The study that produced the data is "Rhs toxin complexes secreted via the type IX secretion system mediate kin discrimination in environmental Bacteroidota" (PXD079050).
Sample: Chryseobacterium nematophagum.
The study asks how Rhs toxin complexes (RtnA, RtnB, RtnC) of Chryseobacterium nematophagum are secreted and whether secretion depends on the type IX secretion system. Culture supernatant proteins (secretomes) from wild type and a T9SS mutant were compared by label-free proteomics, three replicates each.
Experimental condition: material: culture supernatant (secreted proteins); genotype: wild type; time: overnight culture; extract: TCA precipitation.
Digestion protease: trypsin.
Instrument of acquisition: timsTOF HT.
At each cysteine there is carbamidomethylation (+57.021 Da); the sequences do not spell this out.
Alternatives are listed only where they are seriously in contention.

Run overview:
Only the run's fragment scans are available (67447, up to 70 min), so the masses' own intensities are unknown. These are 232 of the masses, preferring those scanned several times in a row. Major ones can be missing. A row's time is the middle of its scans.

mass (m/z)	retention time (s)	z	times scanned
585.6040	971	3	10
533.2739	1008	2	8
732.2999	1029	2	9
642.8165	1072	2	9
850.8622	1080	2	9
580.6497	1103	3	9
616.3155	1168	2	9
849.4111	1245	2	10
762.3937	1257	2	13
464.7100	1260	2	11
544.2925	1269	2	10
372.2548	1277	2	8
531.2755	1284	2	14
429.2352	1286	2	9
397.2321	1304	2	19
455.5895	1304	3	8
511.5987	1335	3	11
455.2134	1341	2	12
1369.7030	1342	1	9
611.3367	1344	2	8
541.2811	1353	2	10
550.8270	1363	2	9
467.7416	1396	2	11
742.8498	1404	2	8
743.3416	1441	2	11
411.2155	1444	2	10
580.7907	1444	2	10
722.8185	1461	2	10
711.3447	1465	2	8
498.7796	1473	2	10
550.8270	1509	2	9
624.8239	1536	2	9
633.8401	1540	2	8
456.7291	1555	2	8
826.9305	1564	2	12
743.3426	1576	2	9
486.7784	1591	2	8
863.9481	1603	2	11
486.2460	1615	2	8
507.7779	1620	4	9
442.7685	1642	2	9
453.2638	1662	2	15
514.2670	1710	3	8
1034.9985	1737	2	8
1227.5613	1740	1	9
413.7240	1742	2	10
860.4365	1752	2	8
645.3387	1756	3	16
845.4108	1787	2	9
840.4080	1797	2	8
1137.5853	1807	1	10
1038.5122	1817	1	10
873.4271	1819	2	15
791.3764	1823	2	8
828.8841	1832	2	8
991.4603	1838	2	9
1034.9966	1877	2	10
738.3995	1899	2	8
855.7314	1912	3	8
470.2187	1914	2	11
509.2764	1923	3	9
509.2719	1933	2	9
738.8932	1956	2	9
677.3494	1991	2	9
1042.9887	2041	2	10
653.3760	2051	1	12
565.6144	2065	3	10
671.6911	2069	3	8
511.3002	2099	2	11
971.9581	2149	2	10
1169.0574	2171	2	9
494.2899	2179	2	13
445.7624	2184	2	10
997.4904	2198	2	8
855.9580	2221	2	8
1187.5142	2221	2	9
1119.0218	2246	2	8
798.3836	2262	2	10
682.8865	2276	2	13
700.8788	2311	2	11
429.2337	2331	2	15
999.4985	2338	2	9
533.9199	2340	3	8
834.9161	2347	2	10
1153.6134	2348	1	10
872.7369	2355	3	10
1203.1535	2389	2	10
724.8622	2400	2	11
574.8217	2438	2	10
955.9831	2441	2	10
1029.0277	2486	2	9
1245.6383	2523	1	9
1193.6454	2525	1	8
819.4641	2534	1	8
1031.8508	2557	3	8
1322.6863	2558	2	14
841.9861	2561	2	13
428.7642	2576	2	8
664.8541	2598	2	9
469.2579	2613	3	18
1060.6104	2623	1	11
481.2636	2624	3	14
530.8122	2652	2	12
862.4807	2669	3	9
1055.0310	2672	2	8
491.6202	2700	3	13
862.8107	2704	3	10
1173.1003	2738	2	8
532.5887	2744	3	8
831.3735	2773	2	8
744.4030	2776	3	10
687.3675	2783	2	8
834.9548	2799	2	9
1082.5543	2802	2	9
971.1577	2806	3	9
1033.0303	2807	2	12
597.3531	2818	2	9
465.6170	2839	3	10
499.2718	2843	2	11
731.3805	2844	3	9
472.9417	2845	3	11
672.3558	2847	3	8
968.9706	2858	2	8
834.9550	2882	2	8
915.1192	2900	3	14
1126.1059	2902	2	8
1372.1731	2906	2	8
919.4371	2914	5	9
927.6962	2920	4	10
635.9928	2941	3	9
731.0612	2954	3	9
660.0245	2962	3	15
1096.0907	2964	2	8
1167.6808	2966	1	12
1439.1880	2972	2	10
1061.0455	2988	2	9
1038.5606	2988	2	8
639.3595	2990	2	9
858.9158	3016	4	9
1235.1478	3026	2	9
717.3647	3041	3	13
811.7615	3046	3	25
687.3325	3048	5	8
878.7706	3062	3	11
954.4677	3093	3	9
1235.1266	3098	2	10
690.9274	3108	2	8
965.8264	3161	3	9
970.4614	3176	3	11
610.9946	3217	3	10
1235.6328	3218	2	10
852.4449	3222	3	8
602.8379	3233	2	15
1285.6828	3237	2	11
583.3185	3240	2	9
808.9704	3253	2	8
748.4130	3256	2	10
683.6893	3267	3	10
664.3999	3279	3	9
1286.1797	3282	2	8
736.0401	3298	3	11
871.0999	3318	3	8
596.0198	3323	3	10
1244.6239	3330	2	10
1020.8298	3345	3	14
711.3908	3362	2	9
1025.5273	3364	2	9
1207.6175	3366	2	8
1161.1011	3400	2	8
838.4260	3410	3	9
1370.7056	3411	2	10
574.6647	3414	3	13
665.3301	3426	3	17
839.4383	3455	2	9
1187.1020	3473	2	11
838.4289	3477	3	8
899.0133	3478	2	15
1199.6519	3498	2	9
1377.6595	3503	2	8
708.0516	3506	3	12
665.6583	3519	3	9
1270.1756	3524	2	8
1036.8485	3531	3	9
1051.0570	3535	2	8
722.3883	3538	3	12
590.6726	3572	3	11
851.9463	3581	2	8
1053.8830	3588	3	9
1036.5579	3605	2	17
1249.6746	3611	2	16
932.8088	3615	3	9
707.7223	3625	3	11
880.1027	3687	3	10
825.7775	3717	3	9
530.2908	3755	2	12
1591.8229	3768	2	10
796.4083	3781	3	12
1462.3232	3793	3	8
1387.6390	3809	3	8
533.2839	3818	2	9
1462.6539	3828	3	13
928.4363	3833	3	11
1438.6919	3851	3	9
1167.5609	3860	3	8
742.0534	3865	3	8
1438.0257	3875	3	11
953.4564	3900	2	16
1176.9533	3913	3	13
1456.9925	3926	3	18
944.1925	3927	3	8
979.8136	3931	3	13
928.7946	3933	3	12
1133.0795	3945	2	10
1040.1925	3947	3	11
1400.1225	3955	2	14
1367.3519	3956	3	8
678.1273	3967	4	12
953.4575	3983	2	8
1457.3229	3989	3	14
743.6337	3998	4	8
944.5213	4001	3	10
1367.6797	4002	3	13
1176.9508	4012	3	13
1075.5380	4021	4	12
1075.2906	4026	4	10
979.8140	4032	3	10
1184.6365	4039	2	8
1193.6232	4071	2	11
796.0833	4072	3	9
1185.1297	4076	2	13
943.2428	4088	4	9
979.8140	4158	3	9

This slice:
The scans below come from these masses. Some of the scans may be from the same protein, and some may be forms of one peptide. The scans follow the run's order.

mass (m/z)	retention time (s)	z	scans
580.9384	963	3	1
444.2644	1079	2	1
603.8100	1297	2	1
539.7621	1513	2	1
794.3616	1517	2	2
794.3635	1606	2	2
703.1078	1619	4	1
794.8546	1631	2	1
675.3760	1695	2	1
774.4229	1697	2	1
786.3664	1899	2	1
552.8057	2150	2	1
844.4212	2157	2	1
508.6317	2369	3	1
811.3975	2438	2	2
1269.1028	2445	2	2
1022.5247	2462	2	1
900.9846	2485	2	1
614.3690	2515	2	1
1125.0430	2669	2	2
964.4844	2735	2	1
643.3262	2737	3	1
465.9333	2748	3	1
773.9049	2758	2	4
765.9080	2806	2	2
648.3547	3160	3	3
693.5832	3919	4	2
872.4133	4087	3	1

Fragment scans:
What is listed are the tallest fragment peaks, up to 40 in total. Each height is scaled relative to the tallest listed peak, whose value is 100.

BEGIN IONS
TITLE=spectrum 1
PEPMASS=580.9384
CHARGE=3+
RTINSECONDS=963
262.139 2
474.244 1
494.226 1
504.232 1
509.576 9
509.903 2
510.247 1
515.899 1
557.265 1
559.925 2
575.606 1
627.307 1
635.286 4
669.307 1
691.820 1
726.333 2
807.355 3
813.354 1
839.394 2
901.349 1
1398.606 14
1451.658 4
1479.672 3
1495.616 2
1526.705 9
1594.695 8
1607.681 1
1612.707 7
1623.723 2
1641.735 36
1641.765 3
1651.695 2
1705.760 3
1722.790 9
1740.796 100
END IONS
Ions assigned: [(1740.796, "precursor"), (1641.735, "y13"), (1398.606, "y11"), (1526.705, "y12"), (509.576, "y12(3+)"), (1594.695, "b13"), (635.286, "y10(2+)"), (1479.672, "b12"), (262.139, "y2"), (839.394, "y7"), (1623.723, "y13-H2O"), (627.307, "y5")]
Call: VDKENCRPDEVHDK (99%)

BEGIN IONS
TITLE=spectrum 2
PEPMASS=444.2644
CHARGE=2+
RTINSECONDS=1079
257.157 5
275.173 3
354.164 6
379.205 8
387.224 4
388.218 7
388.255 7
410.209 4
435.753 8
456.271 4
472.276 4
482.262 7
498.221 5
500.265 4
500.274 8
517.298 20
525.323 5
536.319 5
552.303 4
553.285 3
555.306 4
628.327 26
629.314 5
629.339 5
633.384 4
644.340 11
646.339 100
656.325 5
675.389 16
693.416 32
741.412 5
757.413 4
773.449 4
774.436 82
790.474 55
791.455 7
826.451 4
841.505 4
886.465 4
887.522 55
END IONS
Ions assigned: [(646.339, "y5"), (774.436, "y6"), (887.522, "precursor"), (628.327, "y5-H2O"), (517.298, "y4"), (500.274, "b4"), (435.753, "precursor-NH3(2+)"), (379.205, "y6-NH3(2+)"), (388.255, "y3"), (482.262, "b4-H2O"), (741.412, "b6"), (629.314, "y5-NH3"), (472.276, "a4"), (757.413, "y6-NH3"), (275.173, "y2")]
Call: LKEEIQK (99%)

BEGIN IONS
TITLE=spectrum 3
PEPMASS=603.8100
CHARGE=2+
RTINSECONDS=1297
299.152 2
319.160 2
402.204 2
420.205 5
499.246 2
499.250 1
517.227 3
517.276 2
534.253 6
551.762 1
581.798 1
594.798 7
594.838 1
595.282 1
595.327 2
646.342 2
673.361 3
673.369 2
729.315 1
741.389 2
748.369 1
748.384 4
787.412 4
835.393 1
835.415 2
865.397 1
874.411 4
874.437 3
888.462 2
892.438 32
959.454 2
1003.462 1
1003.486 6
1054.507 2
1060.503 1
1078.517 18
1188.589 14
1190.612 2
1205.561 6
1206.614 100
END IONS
Ions assigned: [(1206.614, "precursor"), (892.438, "y9"), (1078.517, "y10"), (594.798, "precursor-H2O(2+)"), (1003.486, "b9"), (534.253, "y5"), (420.205, "y4"), (787.412, "b7"), (748.384, "y7"), (874.437, "y9-H2O"), (517.227, "y5-NH3"), (319.160, "y3"), (835.415, "y8"), (888.462, "b8"), (673.369, "b6"), (1060.503, "b10")]
Call: KWGSTINTDGK (99%)

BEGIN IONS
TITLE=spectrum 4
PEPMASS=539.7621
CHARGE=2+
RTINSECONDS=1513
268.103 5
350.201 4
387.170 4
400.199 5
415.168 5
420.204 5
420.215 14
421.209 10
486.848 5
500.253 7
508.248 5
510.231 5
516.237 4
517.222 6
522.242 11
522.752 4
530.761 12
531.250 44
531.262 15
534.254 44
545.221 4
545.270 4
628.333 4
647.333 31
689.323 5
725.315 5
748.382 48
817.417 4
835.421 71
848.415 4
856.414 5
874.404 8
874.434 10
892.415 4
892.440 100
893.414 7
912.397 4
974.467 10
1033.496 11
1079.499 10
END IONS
Relative to scan 3, the neutral mass is about 128.10 Da lighter. The peaks in common include scan 3's y4, y5, y7, y8 and y9. Moved by the same mass: scan 3's b6 to 545.270 (b5 here).
Ions assigned: [(892.440, "y9"), (835.421, "y8"), (748.382, "y7"), (534.254, "y5"), (531.250, "precursor-NH3(2+)"), (647.333, "y6"), (531.262, "precursor-H2O(2+) 13C"), (530.761, "precursor-H2O(2+)"), (874.434, "y9-H2O"), (517.222, "y5-NH3"), (420.204, "y4"), (817.417, "y8-H2O"), (516.237, "y5-H2O"), (545.270, "b5")]
Call: WGSTINTDGK (99%)

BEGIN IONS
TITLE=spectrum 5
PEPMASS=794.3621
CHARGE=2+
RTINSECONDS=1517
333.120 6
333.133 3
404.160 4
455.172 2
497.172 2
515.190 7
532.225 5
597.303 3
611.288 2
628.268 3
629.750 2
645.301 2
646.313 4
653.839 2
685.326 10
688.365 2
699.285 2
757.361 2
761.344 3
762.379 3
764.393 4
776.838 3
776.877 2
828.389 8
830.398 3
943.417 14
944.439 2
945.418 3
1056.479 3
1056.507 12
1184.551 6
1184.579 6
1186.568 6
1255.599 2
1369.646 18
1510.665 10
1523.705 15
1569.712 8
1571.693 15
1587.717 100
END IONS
Ions assigned: [(1587.717, "precursor"), (1369.646, "y12"), (943.417, "y8"), (1056.507, "y9"), (685.326, "y12(2+)"), (828.389, "y7"), (515.190, "b5-NH3"), (1184.551, "y10"), (333.120, "b3"), (532.225, "b5"), (764.393, "y7-CH4SO"), (404.160, "b4"), (628.268, "b6-NH3"), (1255.599, "y11"), (757.361, "y6"), (645.301, "b6"), (497.172, "int DAYM[Oxidation]")]
Call: SMNAQIDAYM[Oxidation]KDGK (99%)

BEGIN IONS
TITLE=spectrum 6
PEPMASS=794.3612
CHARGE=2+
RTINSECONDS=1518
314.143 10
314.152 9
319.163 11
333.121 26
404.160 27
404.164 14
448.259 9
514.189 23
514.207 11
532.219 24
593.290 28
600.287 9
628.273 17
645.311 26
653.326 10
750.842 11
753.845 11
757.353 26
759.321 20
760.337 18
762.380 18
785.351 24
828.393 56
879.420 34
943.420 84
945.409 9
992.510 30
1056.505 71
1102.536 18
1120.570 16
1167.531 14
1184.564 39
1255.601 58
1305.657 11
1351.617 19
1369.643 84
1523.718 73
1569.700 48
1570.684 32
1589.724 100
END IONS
Same precursor as scan 5 and at about the same time. Recurring here: that scan's b5, y6, y7, y8, y9, y10, y11 and y12.
Ions assigned: [(943.420, "y8"), (1369.643, "y12"), (1056.505, "y9"), (1255.601, "y11"), (828.393, "y7"), (1184.564, "y10"), (879.420, "y8-CH4SO"), (992.510, "y9-CH4SO"), (404.160, "b4"), (333.121, "b3"), (757.353, "y6"), (785.351, "precursor-H2O(2+)"), (532.219, "b5"), (760.337, "b7"), (628.273, "b6-NH3"), (1120.570, "y10-CH4SO"), (1167.531, "y10-NH3"), (319.163, "y3"), (514.207, "b5-H2O"), (750.842, "y13(2+)")]
Call: SMNAQIDAYM[Oxidation]KDGK (99%)

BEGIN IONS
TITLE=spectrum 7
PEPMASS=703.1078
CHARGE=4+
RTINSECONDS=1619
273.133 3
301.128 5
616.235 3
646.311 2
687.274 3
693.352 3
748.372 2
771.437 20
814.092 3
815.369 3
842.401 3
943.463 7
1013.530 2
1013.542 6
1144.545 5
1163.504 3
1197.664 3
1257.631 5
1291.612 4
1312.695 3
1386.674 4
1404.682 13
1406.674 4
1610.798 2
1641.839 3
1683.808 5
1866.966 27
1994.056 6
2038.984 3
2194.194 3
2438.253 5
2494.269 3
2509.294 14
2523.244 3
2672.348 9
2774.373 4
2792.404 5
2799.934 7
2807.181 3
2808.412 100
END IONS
Ions assigned: [(1866.966, "y16"), (771.437, "y6"), (2509.294, "y22"), (2672.348, "y23"), (943.463, "b8"), (1013.542, "y8"), (2438.253, "y21"), (301.128, "b2"), (1683.808, "b15"), (2194.194, "y19"), (1641.839, "y14"), (815.369, "b7"), (1312.695, "y11"), (842.401, "b15(2+)"), (687.274, "b6"), (2038.984, "b18"), (616.235, "b5"), (1197.664, "y10"), (273.133, "a2")]
Call: HYAEDAKKPQSEIDAINQPKEEIR (99%)

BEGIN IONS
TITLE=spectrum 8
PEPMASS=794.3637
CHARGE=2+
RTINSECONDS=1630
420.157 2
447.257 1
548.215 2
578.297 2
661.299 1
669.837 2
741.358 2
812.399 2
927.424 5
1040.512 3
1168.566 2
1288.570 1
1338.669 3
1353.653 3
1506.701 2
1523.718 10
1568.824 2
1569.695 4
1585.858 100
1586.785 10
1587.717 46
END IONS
Ions assigned: [(1587.717, "precursor"), (927.424, "y8"), (1353.653, "y12"), (1040.512, "y9"), (1168.566, "y10"), (812.399, "y7"), (578.297, "y5"), (741.358, "y6"), (548.215, "b5"), (420.157, "b4"), (447.257, "y4"), (661.299, "b6")]
Call: SM[Oxidation]NAQIDAYMKDGK (90%)

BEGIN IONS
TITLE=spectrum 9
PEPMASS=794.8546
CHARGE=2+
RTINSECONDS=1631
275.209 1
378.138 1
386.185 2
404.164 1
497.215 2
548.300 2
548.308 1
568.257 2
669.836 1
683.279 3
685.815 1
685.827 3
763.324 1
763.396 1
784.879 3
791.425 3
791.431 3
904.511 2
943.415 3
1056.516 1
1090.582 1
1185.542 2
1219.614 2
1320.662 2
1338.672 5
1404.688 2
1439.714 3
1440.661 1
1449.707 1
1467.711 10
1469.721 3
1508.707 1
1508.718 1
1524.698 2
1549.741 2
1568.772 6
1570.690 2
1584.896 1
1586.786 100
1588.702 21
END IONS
Against scan 5, the neutral mass is about 0.98 Da heavier. Recurring here: scan 5's b4 and y8. Moved by the same mass, divided by the ion's charge: scan 5's y10 to 1185.542, y12(2+) to 685.815.
Ions assigned: [(1588.702, "precursor"), (943.415, "y8"), (1185.542, "y10"), (685.815, "y12(2+)"), (404.164, "b4")]
Call: SMNAQ[Deamidated]IDAYM[Oxidation]KDGK (70%)

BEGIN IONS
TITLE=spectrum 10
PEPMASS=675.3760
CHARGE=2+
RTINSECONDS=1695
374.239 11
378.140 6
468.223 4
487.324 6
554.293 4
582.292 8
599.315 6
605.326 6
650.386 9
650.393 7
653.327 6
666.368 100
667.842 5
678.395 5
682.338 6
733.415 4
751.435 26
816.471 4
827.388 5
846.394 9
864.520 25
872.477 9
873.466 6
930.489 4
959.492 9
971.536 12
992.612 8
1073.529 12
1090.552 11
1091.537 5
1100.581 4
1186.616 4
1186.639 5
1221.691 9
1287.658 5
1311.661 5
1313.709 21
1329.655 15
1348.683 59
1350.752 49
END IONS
Ions assigned: [(666.368, "precursor-H2O(2+)"), (751.435, "y6"), (864.520, "y7"), (1073.529, "b9-NH3"), (1090.552, "b9"), (374.239, "y3"), (846.394, "b7-NH3"), (1221.691, "y10"), (959.492, "b8-NH3"), (650.386, "y5"), (582.292, "b5-NH3"), (992.612, "y8"), (487.324, "y4"), (599.315, "b5"), (1186.616, "b10-NH3"), (468.223, "b4-H2O")]
Call: QNDKLTYINIK (99%)

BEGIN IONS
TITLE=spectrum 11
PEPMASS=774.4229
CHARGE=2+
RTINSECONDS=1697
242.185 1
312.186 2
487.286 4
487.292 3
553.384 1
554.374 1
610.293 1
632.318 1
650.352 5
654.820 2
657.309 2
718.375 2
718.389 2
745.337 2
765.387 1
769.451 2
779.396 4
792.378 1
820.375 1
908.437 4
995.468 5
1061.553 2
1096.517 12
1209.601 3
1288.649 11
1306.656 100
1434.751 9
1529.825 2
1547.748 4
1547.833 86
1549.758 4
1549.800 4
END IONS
Ions assigned: [(1306.656, "y12"), (1547.833, "precursor"), (1096.517, "y10"), (1288.649, "y12-H2O"), (1434.751, "y13"), (995.468, "y9"), (650.352, "y6"), (779.396, "y7"), (487.286, "y5"), (908.437, "y8"), (1209.601, "y11"), (657.309, "int PLTSEE"), (1061.553, "b9"), (769.451, "b7"), (242.185, "b2")]
Call: LKPLTSEEYPTAAK (99%)

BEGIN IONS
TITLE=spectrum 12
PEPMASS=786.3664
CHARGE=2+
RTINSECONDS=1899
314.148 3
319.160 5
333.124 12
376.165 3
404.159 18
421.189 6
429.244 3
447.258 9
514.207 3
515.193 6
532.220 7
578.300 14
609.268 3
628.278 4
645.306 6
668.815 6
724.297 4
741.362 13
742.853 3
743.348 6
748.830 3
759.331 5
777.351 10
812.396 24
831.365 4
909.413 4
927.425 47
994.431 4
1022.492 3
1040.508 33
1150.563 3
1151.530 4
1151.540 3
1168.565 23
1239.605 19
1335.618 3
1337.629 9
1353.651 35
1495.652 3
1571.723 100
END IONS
Against scan 6, the neutral mass is about 15.99 Da lighter. Recurring here: scan 6's b3, b4, b5 and y3. Moved by the same mass: scan 6's y6 to 741.362, y7 to 812.396, y8 to 927.425, y9 to 1040.508, y10 to 1168.565.
Ions assigned: [(1571.723, "precursor"), (927.425, "y8"), (1353.651, "y12"), (1040.508, "y9"), (812.396, "y7"), (1168.565, "y10"), (1239.605, "y11"), (404.159, "b4"), (578.300, "y5"), (741.362, "y6"), (333.124, "b3"), (777.351, "precursor-H2O(2+)"), (447.258, "y4"), (532.220, "b5"), (515.193, "b5-NH3"), (668.815, "y12-NH3(2+)"), (645.306, "b6"), (319.160, "y3"), (909.413, "y8-H2O"), (628.278, "b6-NH3"), (831.365, "b8"), (994.431, "b9"), (514.207, "b5-H2O"), (1335.618, "y12-H2O"), (1150.563, "y10-H2O"), (376.165, "a4"), (429.244, "y4-H2O"), (1151.540, "y10-NH3"), (742.853, "y13(2+)"), (1022.492, "y9-H2O"), (314.148, "int NAQ")]
Call: SMNAQIDAYMKDGK (99%)

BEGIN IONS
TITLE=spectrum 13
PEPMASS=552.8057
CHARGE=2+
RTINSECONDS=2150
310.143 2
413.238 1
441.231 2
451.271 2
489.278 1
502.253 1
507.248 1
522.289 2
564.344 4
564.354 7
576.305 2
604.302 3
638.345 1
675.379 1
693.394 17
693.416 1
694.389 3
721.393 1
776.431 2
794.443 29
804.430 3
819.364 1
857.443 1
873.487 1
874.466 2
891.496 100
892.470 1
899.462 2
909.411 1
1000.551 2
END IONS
Ions assigned: [(891.496, "y7"), (794.443, "y6"), (693.394, "y5"), (564.354, "y4"), (604.302, "int PTELY"), (874.466, "y7-NH3"), (776.431, "y6-H2O"), (451.271, "y3"), (873.487, "y7-H2O"), (675.379, "y5-H2O"), (507.248, "int TELY")]
Call: NVPTELYIR (99%)

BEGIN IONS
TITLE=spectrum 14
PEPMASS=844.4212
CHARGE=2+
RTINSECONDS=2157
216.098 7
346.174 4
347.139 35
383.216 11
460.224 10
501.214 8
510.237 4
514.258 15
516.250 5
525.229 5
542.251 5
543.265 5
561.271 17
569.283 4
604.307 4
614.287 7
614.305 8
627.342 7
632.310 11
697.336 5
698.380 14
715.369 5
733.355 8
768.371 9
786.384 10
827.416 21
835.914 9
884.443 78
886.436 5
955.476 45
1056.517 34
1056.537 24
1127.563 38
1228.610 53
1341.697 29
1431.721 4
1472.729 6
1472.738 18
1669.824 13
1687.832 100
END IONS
Ions assigned: [(1687.832, "precursor"), (884.443, "y8"), (1228.610, "y12"), (955.476, "y9"), (1127.563, "y11"), (347.139, "b3"), (1056.517, "y10"), (1341.697, "y13"), (827.416, "y7"), (1472.738, "y14"), (561.271, "b5"), (514.258, "y4"), (698.380, "y6"), (383.216, "y3"), (632.310, "b6"), (460.224, "b4"), (786.384, "b8-H2O"), (835.914, "precursor-NH3(2+)"), (733.355, "b7"), (614.305, "b6-H2O"), (216.098, "b2"), (627.342, "y5"), (543.265, "b5-H2O")]
Call: SQMLTATAGEAIMAHR (99%)

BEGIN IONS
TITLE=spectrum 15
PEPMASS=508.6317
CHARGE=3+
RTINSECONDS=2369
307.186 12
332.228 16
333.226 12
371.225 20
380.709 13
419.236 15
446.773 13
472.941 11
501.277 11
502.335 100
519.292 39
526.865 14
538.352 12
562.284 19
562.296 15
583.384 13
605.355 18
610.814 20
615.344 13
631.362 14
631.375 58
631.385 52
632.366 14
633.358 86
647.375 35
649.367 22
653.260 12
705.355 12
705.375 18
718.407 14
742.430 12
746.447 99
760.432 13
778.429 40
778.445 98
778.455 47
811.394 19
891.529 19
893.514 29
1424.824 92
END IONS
Ions assigned: [(502.335, "y5"), (746.447, "b6"), (778.445, "y7"), (1424.824, "y12"), (633.358, "b5"), (631.375, "y6"), (519.292, "y9-NH3(2+)"), (893.514, "b7"), (891.529, "y8"), (332.228, "y3"), (760.432, "y7-H2O"), (615.344, "b5-H2O"), (307.186, "y6-H2O(2+)")]
Call: VKELYIFEGLGKK (99%)

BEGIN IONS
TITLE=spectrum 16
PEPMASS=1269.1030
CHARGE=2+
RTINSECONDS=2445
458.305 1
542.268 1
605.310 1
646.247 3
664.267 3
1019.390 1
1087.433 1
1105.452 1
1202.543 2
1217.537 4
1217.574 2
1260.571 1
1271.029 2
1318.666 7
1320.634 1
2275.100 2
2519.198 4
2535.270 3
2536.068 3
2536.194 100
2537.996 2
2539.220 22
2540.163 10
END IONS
Ions assigned: none
Call: no reliable match

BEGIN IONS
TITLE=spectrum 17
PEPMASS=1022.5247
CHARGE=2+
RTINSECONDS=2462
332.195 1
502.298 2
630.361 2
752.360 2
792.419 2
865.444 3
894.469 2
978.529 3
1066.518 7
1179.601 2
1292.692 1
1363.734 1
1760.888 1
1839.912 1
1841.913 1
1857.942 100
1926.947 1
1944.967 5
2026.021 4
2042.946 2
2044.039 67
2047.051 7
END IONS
Ions assigned: [(1857.942, "y19"), (2044.039, "precursor"), (1066.518, "y11"), (1944.967, "y20"), (978.529, "b10"), (865.444, "b9"), (1179.601, "y12"), (752.360, "b8"), (502.298, "y5"), (894.469, "y9"), (630.361, "y7"), (332.195, "y3"), (1292.692, "y13"), (1926.947, "y20-H2O"), (1363.734, "y14"), (1839.912, "y19-H2O"), (1760.888, "y18")]
Call: VSPPEGNALIGDTYGAGIANK (99%)

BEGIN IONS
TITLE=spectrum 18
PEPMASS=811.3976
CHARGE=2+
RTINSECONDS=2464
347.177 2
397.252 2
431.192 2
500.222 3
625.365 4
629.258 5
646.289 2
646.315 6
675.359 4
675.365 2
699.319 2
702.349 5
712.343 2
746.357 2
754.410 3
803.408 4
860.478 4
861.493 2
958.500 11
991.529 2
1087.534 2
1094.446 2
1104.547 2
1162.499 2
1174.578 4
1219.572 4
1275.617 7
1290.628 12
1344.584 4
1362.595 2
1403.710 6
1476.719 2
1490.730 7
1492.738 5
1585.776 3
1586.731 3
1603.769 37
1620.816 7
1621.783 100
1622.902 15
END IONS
Ions assigned: [(1621.783, "precursor"), (958.500, "y8"), (1275.617, "y11"), (625.365, "y5"), (1344.584, "b12-H2O"), (1174.578, "y10"), (754.410, "y6"), (431.192, "b4-NH3"), (397.252, "y3"), (1087.534, "y9"), (1476.719, "y13-NH3"), (347.177, "b3"), (1094.446, "b10-H2O"), (1362.595, "b12"), (646.289, "b6-H2O")]
Call: QAFTSEFGEDIHLK (99%)

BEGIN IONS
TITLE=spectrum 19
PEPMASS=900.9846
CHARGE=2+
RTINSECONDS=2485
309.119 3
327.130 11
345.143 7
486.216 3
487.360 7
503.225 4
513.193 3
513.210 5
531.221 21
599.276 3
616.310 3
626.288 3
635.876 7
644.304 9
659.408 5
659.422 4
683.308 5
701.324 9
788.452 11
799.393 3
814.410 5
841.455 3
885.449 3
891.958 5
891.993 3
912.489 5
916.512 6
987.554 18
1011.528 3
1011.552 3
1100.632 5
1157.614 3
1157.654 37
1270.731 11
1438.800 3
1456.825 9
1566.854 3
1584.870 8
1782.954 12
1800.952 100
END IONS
Ions assigned: [(1800.952, "precursor"), (1157.654, "y11"), (531.221, "b4"), (987.554, "y9"), (327.130, "b3-H2O"), (788.452, "y7"), (1270.731, "y12"), (701.324, "b6"), (644.304, "b5"), (1456.825, "y13"), (1584.870, "y14"), (635.876, "y12(2+)"), (345.143, "b3"), (487.360, "y4"), (916.512, "y8"), (513.210, "b4-H2O"), (659.408, "y6"), (1100.632, "y10"), (683.308, "b6-H2O"), (814.410, "b7"), (503.225, "a4"), (1438.800, "y13-H2O"), (1566.854, "y14-H2O"), (626.288, "b5-H2O"), (616.310, "a5"), (885.449, "b8")]
Call: ESQWIGLAQEGDKIVK (99%)

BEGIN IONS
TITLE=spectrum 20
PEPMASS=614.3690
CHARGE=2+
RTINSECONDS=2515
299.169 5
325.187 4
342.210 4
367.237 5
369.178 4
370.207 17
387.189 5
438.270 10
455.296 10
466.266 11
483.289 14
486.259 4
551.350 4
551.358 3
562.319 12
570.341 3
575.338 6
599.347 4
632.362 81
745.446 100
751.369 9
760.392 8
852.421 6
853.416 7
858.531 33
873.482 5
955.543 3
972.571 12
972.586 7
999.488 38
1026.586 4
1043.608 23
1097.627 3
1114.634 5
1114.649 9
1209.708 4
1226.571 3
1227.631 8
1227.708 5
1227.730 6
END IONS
Ions assigned: [(745.446, "y7"), (632.362, "y6"), (858.531, "y8"), (1043.608, "y10"), (370.207, "b4"), (483.289, "b5"), (972.571, "y9"), (466.266, "b5-NH3"), (455.296, "a5"), (1114.649, "y11"), (1227.730, "precursor"), (575.338, "y5"), (299.169, "int ANL"), (387.189, "int IGSE"), (1026.586, "y10-NH3"), (342.210, "a4"), (955.543, "y9-NH3"), (1097.627, "y11-NH3")]
Call: LAANLIGSEIVK (99%)

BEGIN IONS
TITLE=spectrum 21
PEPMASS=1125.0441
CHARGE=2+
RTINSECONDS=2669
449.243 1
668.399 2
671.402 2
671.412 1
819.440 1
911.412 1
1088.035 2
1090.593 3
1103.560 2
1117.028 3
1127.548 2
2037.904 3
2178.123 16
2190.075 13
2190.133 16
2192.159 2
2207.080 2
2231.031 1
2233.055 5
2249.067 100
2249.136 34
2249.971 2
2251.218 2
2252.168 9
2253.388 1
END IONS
Ions assigned: [(2249.067, "precursor"), (1103.560, "y9"), (449.243, "y4"), (819.440, "y7"), (911.412, "y15(2+)")]
Call: VIGASCDTNEVHFAWLNTSK (60%)

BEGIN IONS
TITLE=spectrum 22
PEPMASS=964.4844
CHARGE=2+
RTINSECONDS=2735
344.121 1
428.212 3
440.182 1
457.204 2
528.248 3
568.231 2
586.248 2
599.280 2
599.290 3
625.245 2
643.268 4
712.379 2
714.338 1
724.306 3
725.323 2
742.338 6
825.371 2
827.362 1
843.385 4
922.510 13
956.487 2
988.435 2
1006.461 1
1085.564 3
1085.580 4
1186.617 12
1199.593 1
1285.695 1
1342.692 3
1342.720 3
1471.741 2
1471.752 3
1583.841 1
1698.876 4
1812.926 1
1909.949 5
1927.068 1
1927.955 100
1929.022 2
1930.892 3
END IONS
Ions assigned: [(1927.955, "precursor"), (922.510, "y8"), (1186.617, "y10"), (742.338, "b8"), (843.385, "b9"), (1085.580, "y9"), (1698.876, "y16"), (643.268, "b7"), (1342.720, "y12"), (528.248, "y4"), (1471.752, "y13"), (599.290, "y5"), (825.371, "b9-H2O"), (568.231, "b6-H2O"), (586.248, "b6"), (712.379, "y6"), (457.204, "b5"), (988.435, "b10-H2O"), (1006.461, "b10"), (714.338, "a8"), (1285.695, "y11"), (440.182, "b5-NH3"), (1812.926, "y17"), (344.121, "b4")]
Call: DNGGIEGVTYPLLADTHR (99%)

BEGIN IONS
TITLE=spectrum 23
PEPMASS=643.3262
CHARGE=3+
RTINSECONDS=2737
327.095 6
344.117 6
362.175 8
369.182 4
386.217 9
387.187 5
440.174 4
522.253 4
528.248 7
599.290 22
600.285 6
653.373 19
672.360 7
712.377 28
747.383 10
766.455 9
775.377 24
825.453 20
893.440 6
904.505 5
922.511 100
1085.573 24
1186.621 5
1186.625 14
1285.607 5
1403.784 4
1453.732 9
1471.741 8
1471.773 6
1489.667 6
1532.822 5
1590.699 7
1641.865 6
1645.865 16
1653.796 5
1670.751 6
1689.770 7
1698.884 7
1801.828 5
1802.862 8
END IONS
Same neutral mass as scan 22, in a different charge state and at about the same time. Recurring here: scan 22's y4, y5, y6, y8, y9, y10, y13 and y16.
Ions assigned: [(922.511, "y8"), (712.377, "y6"), (1085.573, "y9"), (599.290, "y5"), (825.453, "y7"), (1453.732, "y13-H2O"), (1471.741, "y13"), (528.248, "y4"), (1698.884, "y16"), (344.117, "b4"), (1641.865, "y15"), (327.095, "b4-NH3"), (387.187, "int EGVT"), (1186.621, "y10"), (904.505, "y8-H2O"), (440.174, "b5-NH3")]
Call: DNGGIEGVTYPLLADTHR (99%)

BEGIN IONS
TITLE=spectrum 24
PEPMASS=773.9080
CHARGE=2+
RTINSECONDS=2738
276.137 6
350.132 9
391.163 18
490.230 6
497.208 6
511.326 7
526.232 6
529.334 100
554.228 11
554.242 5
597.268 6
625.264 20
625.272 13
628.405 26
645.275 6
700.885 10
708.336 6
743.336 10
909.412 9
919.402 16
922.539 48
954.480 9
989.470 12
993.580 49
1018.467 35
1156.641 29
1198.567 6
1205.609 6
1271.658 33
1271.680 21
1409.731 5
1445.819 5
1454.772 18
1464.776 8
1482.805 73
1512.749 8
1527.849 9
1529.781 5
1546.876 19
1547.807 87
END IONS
Ions assigned: [(529.334, "y5"), (993.580, "y9"), (922.539, "y8"), (1018.467, "b8"), (1271.658, "y11"), (1156.641, "y10"), (628.405, "y6"), (625.264, "b5"), (391.163, "b3"), (919.402, "b7"), (554.228, "b4"), (350.132, "int DYA"), (511.326, "y5-H2O"), (526.232, "a4"), (597.268, "a5"), (276.137, "b2"), (1198.567, "b10-H2O"), (708.336, "b6-CH4SO"), (490.230, "b4-CH4SO")]
Call: M[Oxidation]KDYAFFVPTALK (99%)

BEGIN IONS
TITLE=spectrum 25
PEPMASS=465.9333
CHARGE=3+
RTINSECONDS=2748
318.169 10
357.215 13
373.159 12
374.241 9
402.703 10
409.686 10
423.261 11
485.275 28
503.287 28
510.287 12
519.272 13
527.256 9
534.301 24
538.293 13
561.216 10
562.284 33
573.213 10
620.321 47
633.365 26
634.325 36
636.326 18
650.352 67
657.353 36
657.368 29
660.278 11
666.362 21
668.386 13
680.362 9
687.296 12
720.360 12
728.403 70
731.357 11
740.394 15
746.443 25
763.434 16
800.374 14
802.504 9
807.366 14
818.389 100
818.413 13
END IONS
Relative to scan 15, the neutral mass is about 128.10 Da lighter. The peaks in common include that scan's b5 and b6. Moved by the same mass: that scan's y5 to 374.241 (y4 here), y6 to 503.287 (y5 here), y7 to 650.352 (y6 here), y8 to 763.434 (y7 here).
Ions assigned: [(650.352, "y6"), (485.275, "y5-H2O"), (503.287, "y5"), (633.365, "b5"), (746.443, "b6"), (763.434, "y7"), (357.215, "b3"), (374.241, "y4")]
Call: VKELYIFEGLGK (90%)

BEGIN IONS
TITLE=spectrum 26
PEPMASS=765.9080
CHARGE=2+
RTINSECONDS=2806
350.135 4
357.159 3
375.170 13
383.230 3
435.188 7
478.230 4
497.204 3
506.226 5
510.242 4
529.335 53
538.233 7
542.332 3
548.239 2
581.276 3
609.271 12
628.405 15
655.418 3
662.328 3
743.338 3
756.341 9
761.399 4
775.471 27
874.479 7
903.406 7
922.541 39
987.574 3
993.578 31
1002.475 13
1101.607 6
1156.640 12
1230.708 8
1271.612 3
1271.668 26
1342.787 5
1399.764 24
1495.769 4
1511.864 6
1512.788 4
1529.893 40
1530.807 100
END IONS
Compared with scan 24, this peptide measures about 16.00 Da lighter. Recurring here: scan 24's y5, y6, y8, y9, y10 and y11. Shifted by that mass: that scan's b3 to 375.170, b4 to 538.233, b5 to 609.271, b7 to 903.406, b8 to 1002.475.
Ions assigned: [(1530.807, "precursor"), (529.335, "y5"), (922.541, "y8"), (993.578, "y9"), (775.471, "y7"), (1271.668, "y11"), (1399.764, "y12"), (628.405, "y6"), (375.170, "b3"), (1002.475, "b8"), (609.271, "b5"), (1156.640, "y10"), (756.341, "b6"), (538.233, "b4"), (903.406, "b7"), (478.230, "int KDYA"), (510.242, "a4"), (350.135, "int DYA"), (581.276, "a5"), (497.204, "int DYAF"), (1271.612, "b11"), (357.159, "b3-H2O"), (383.230, "int PTAL")]
Call: MKDYAFFVPTALK (99%)
Probably mixed in: SVIKNIIVLDMAGR, charge 2, m/z 764.95; its peaks: b5 542.332, b6 655.418, y6 662.328, y7 761.399, y8 874.479, y10 1101.607, y12 1342.787

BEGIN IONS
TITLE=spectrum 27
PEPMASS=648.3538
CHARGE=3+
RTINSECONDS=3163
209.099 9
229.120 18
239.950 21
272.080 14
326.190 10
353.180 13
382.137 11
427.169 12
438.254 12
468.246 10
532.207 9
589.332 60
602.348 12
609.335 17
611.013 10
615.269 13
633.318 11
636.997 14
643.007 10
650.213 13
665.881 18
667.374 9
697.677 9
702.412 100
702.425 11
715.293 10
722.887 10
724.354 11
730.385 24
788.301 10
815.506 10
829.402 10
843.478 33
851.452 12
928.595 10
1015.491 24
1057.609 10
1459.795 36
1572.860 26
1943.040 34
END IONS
Ions assigned: [(702.412, "y6"), (589.332, "y5"), (1459.795, "y12"), (843.478, "y14(2+)"), (1572.860, "y13"), (1015.491, "b8"), (730.385, "y12(2+)"), (665.881, "y11(2+)"), (609.335, "y10(2+)"), (353.180, "b3-H2O"), (928.595, "y8"), (815.506, "y7"), (1057.609, "y9"), (532.207, "int EICE")]
Call: EQLLEICELILAENKK (99%)

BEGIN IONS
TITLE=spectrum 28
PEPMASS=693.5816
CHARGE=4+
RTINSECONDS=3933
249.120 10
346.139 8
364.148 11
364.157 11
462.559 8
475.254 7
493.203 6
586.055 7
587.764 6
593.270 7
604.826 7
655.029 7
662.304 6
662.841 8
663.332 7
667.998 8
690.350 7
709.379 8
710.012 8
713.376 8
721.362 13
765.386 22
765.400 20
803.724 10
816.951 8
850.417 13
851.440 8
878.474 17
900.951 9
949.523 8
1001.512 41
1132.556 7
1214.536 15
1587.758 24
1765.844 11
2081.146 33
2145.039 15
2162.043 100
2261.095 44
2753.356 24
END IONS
Ions assigned: [(2162.043, "y18"), (2261.095, "y19"), (1001.512, "y17(2+)"), (765.386, "y6"), (878.474, "y7"), (2145.039, "y18-NH3"), (721.362, "y18(3+)"), (364.148, "b3"), (346.139, "b3-H2O"), (949.523, "y8"), (667.998, "y17(3+)"), (475.254, "y8(2+)"), (690.350, "y5-H2O"), (493.203, "b4-H2O")]
Call: DFTFVCPTELHAFQEALGEFEKR (90%)

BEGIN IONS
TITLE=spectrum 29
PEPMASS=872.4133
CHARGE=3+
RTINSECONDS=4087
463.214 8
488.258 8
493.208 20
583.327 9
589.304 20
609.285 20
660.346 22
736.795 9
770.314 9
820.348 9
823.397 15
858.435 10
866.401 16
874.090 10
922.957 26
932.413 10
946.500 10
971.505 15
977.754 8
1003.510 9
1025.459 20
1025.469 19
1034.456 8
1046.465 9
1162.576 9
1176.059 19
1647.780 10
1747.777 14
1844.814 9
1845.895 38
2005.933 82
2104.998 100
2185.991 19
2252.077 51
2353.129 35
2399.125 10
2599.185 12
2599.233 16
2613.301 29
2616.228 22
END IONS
Ions assigned: [(2104.998, "y18"), (2005.933, "y17"), (2252.077, "y19"), (1845.895, "y16"), (2353.129, "y20"), (609.285, "y5"), (493.208, "b4-H2O"), (866.401, "precursor-H2O(3+)"), (1647.780, "y14"), (770.314, "b6")]
Call: DFTFVCPTELHAFQEALGEFEK (90%)

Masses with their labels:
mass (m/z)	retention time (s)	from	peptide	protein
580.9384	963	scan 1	VDKENCRPDEVHDK	typA
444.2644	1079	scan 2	LKEEIQK	Aminotransferase class I/II-fold pyridoxal phosphate-dependent enzyme (A0A3M7L6C9)
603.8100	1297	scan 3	KWGSTINTDGK	Peptidase M12A domain-containing protein (A0A3M7LB54)
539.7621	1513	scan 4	WGSTINTDGK	Peptidase M12A domain-containing protein (A0A3M7LB54)
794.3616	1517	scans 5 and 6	SMNAQIDAYM[Oxidation]KDGK	Peptidase M12A domain-containing protein (A0A3M7LB54)
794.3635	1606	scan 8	SM[Oxidation]NAQIDAYMKDGK	Peptidase M12A domain-containing protein (A0A3M7LB54)
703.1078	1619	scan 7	HYAEDAKKPQSEIDAINQPKEEIR	DUF4920 domain-containing protein (A0A3M7L6D8)
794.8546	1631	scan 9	SMNAQ[Deamidated]IDAYM[Oxidation]KDGK (uncertain)	Peptidase M12A domain-containing protein (A0A3M7LB54), if the peptide is right
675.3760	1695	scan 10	QNDKLTYINIK	Peptidase M12A domain-containing protein (A0A3M7LB54)
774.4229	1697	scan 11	LKPLTSEEYPTAAK	rfbD
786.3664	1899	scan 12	SMNAQIDAYMKDGK	Peptidase M12A domain-containing protein (A0A3M7LB54)
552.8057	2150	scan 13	NVPTELYIR	Peptidase M12A domain-containing protein (A0A3M7LB54)
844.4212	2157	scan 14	SQMLTATAGEAIMAHR	typA
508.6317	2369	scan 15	VKELYIFEGLGKK	typA
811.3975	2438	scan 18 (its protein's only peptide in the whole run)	QAFTSEFGEDIHLK	Iron-sulfur cluster carrier protein (A0A3M7LCY6) (rests on one peptide)
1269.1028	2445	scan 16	no label	-
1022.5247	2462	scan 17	VSPPEGNALIGDTYGAGIANK	DUF4920 domain-containing protein (A0A3M7L6D8)
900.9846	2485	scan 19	ESQWIGLAQEGDKIVK	typA
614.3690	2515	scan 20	LAANLIGSEIVK	Aminotransferase class I/II-fold pyridoxal phosphate-dependent enzyme (A0A3M7L6C9)
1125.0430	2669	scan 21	VIGASCDTNEVHFAWLNTSK (uncertain)	Thioredoxin peroxidase (A0A3M7LD33), if the peptide is right
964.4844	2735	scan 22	DNGGIEGVTYPLLADTHR	Thioredoxin peroxidase (A0A3M7LD33)
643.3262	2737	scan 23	DNGGIEGVTYPLLADTHR	Thioredoxin peroxidase (A0A3M7LD33)
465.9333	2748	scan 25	VKELYIFEGLGK	typA
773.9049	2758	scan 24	M[Oxidation]KDYAFFVPTALK	DUF4920 domain-containing protein (A0A3M7L6D8)
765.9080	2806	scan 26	MKDYAFFVPTALK	DUF4920 domain-containing protein (A0A3M7L6D8)
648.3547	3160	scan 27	EQLLEICELILAENKK	Aminotransferase class I/II-fold pyridoxal phosphate-dependent enzyme (A0A3M7L6C9)
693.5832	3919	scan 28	DFTFVCPTELHAFQEALGEFEKR	Thioredoxin peroxidase (A0A3M7LD33)
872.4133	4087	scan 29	DFTFVCPTELHAFQEALGEFEK	Thioredoxin peroxidase (A0A3M7LD33)

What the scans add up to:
- Scans 1, 14, 15, 19 and 25: 5 peptides of Large ribosomal subunit assembly factor BipA (typA, A0A3M7L8W5). These scans cover residues 129-142, 230-245, 248-260 and 449-464 of its 600 residues.
- Scans 2, 20 and 27: 3 peptides of Aminotransferase class I/II-fold pyridoxal phosphate-dependent enzyme (D1632_11650, A0A3M7L6C9). These scans cover residues 6-17, 51-57 and 184-199 of its 417 residues.
- Scans 3, 4, 5, 6, 8, 10, 12 and 13: 5 peptides of Peptidase M12A domain-containing protein (D1632_10425, A0A3M7LB54). These scans cover residues 445-466, 473-481 and 590-603 of its 610 residues. Scan 9 may belong here too.
- Scans 7, 17, 24 and 26: 3 peptides of DUF4920 domain-containing protein (D1632_11780, A0A3M7L6D8). These scans cover residues 28-48, 104-116 and 138-161 of its 171 residues.
- Scans 22, 23, 28 and 29: 3 peptides of Thioredoxin peroxidase (D1632_09930, A0A3M7LD33). These scans cover residues 46-68 and 92-109 of its 210 residues. Scan 21 may belong here too.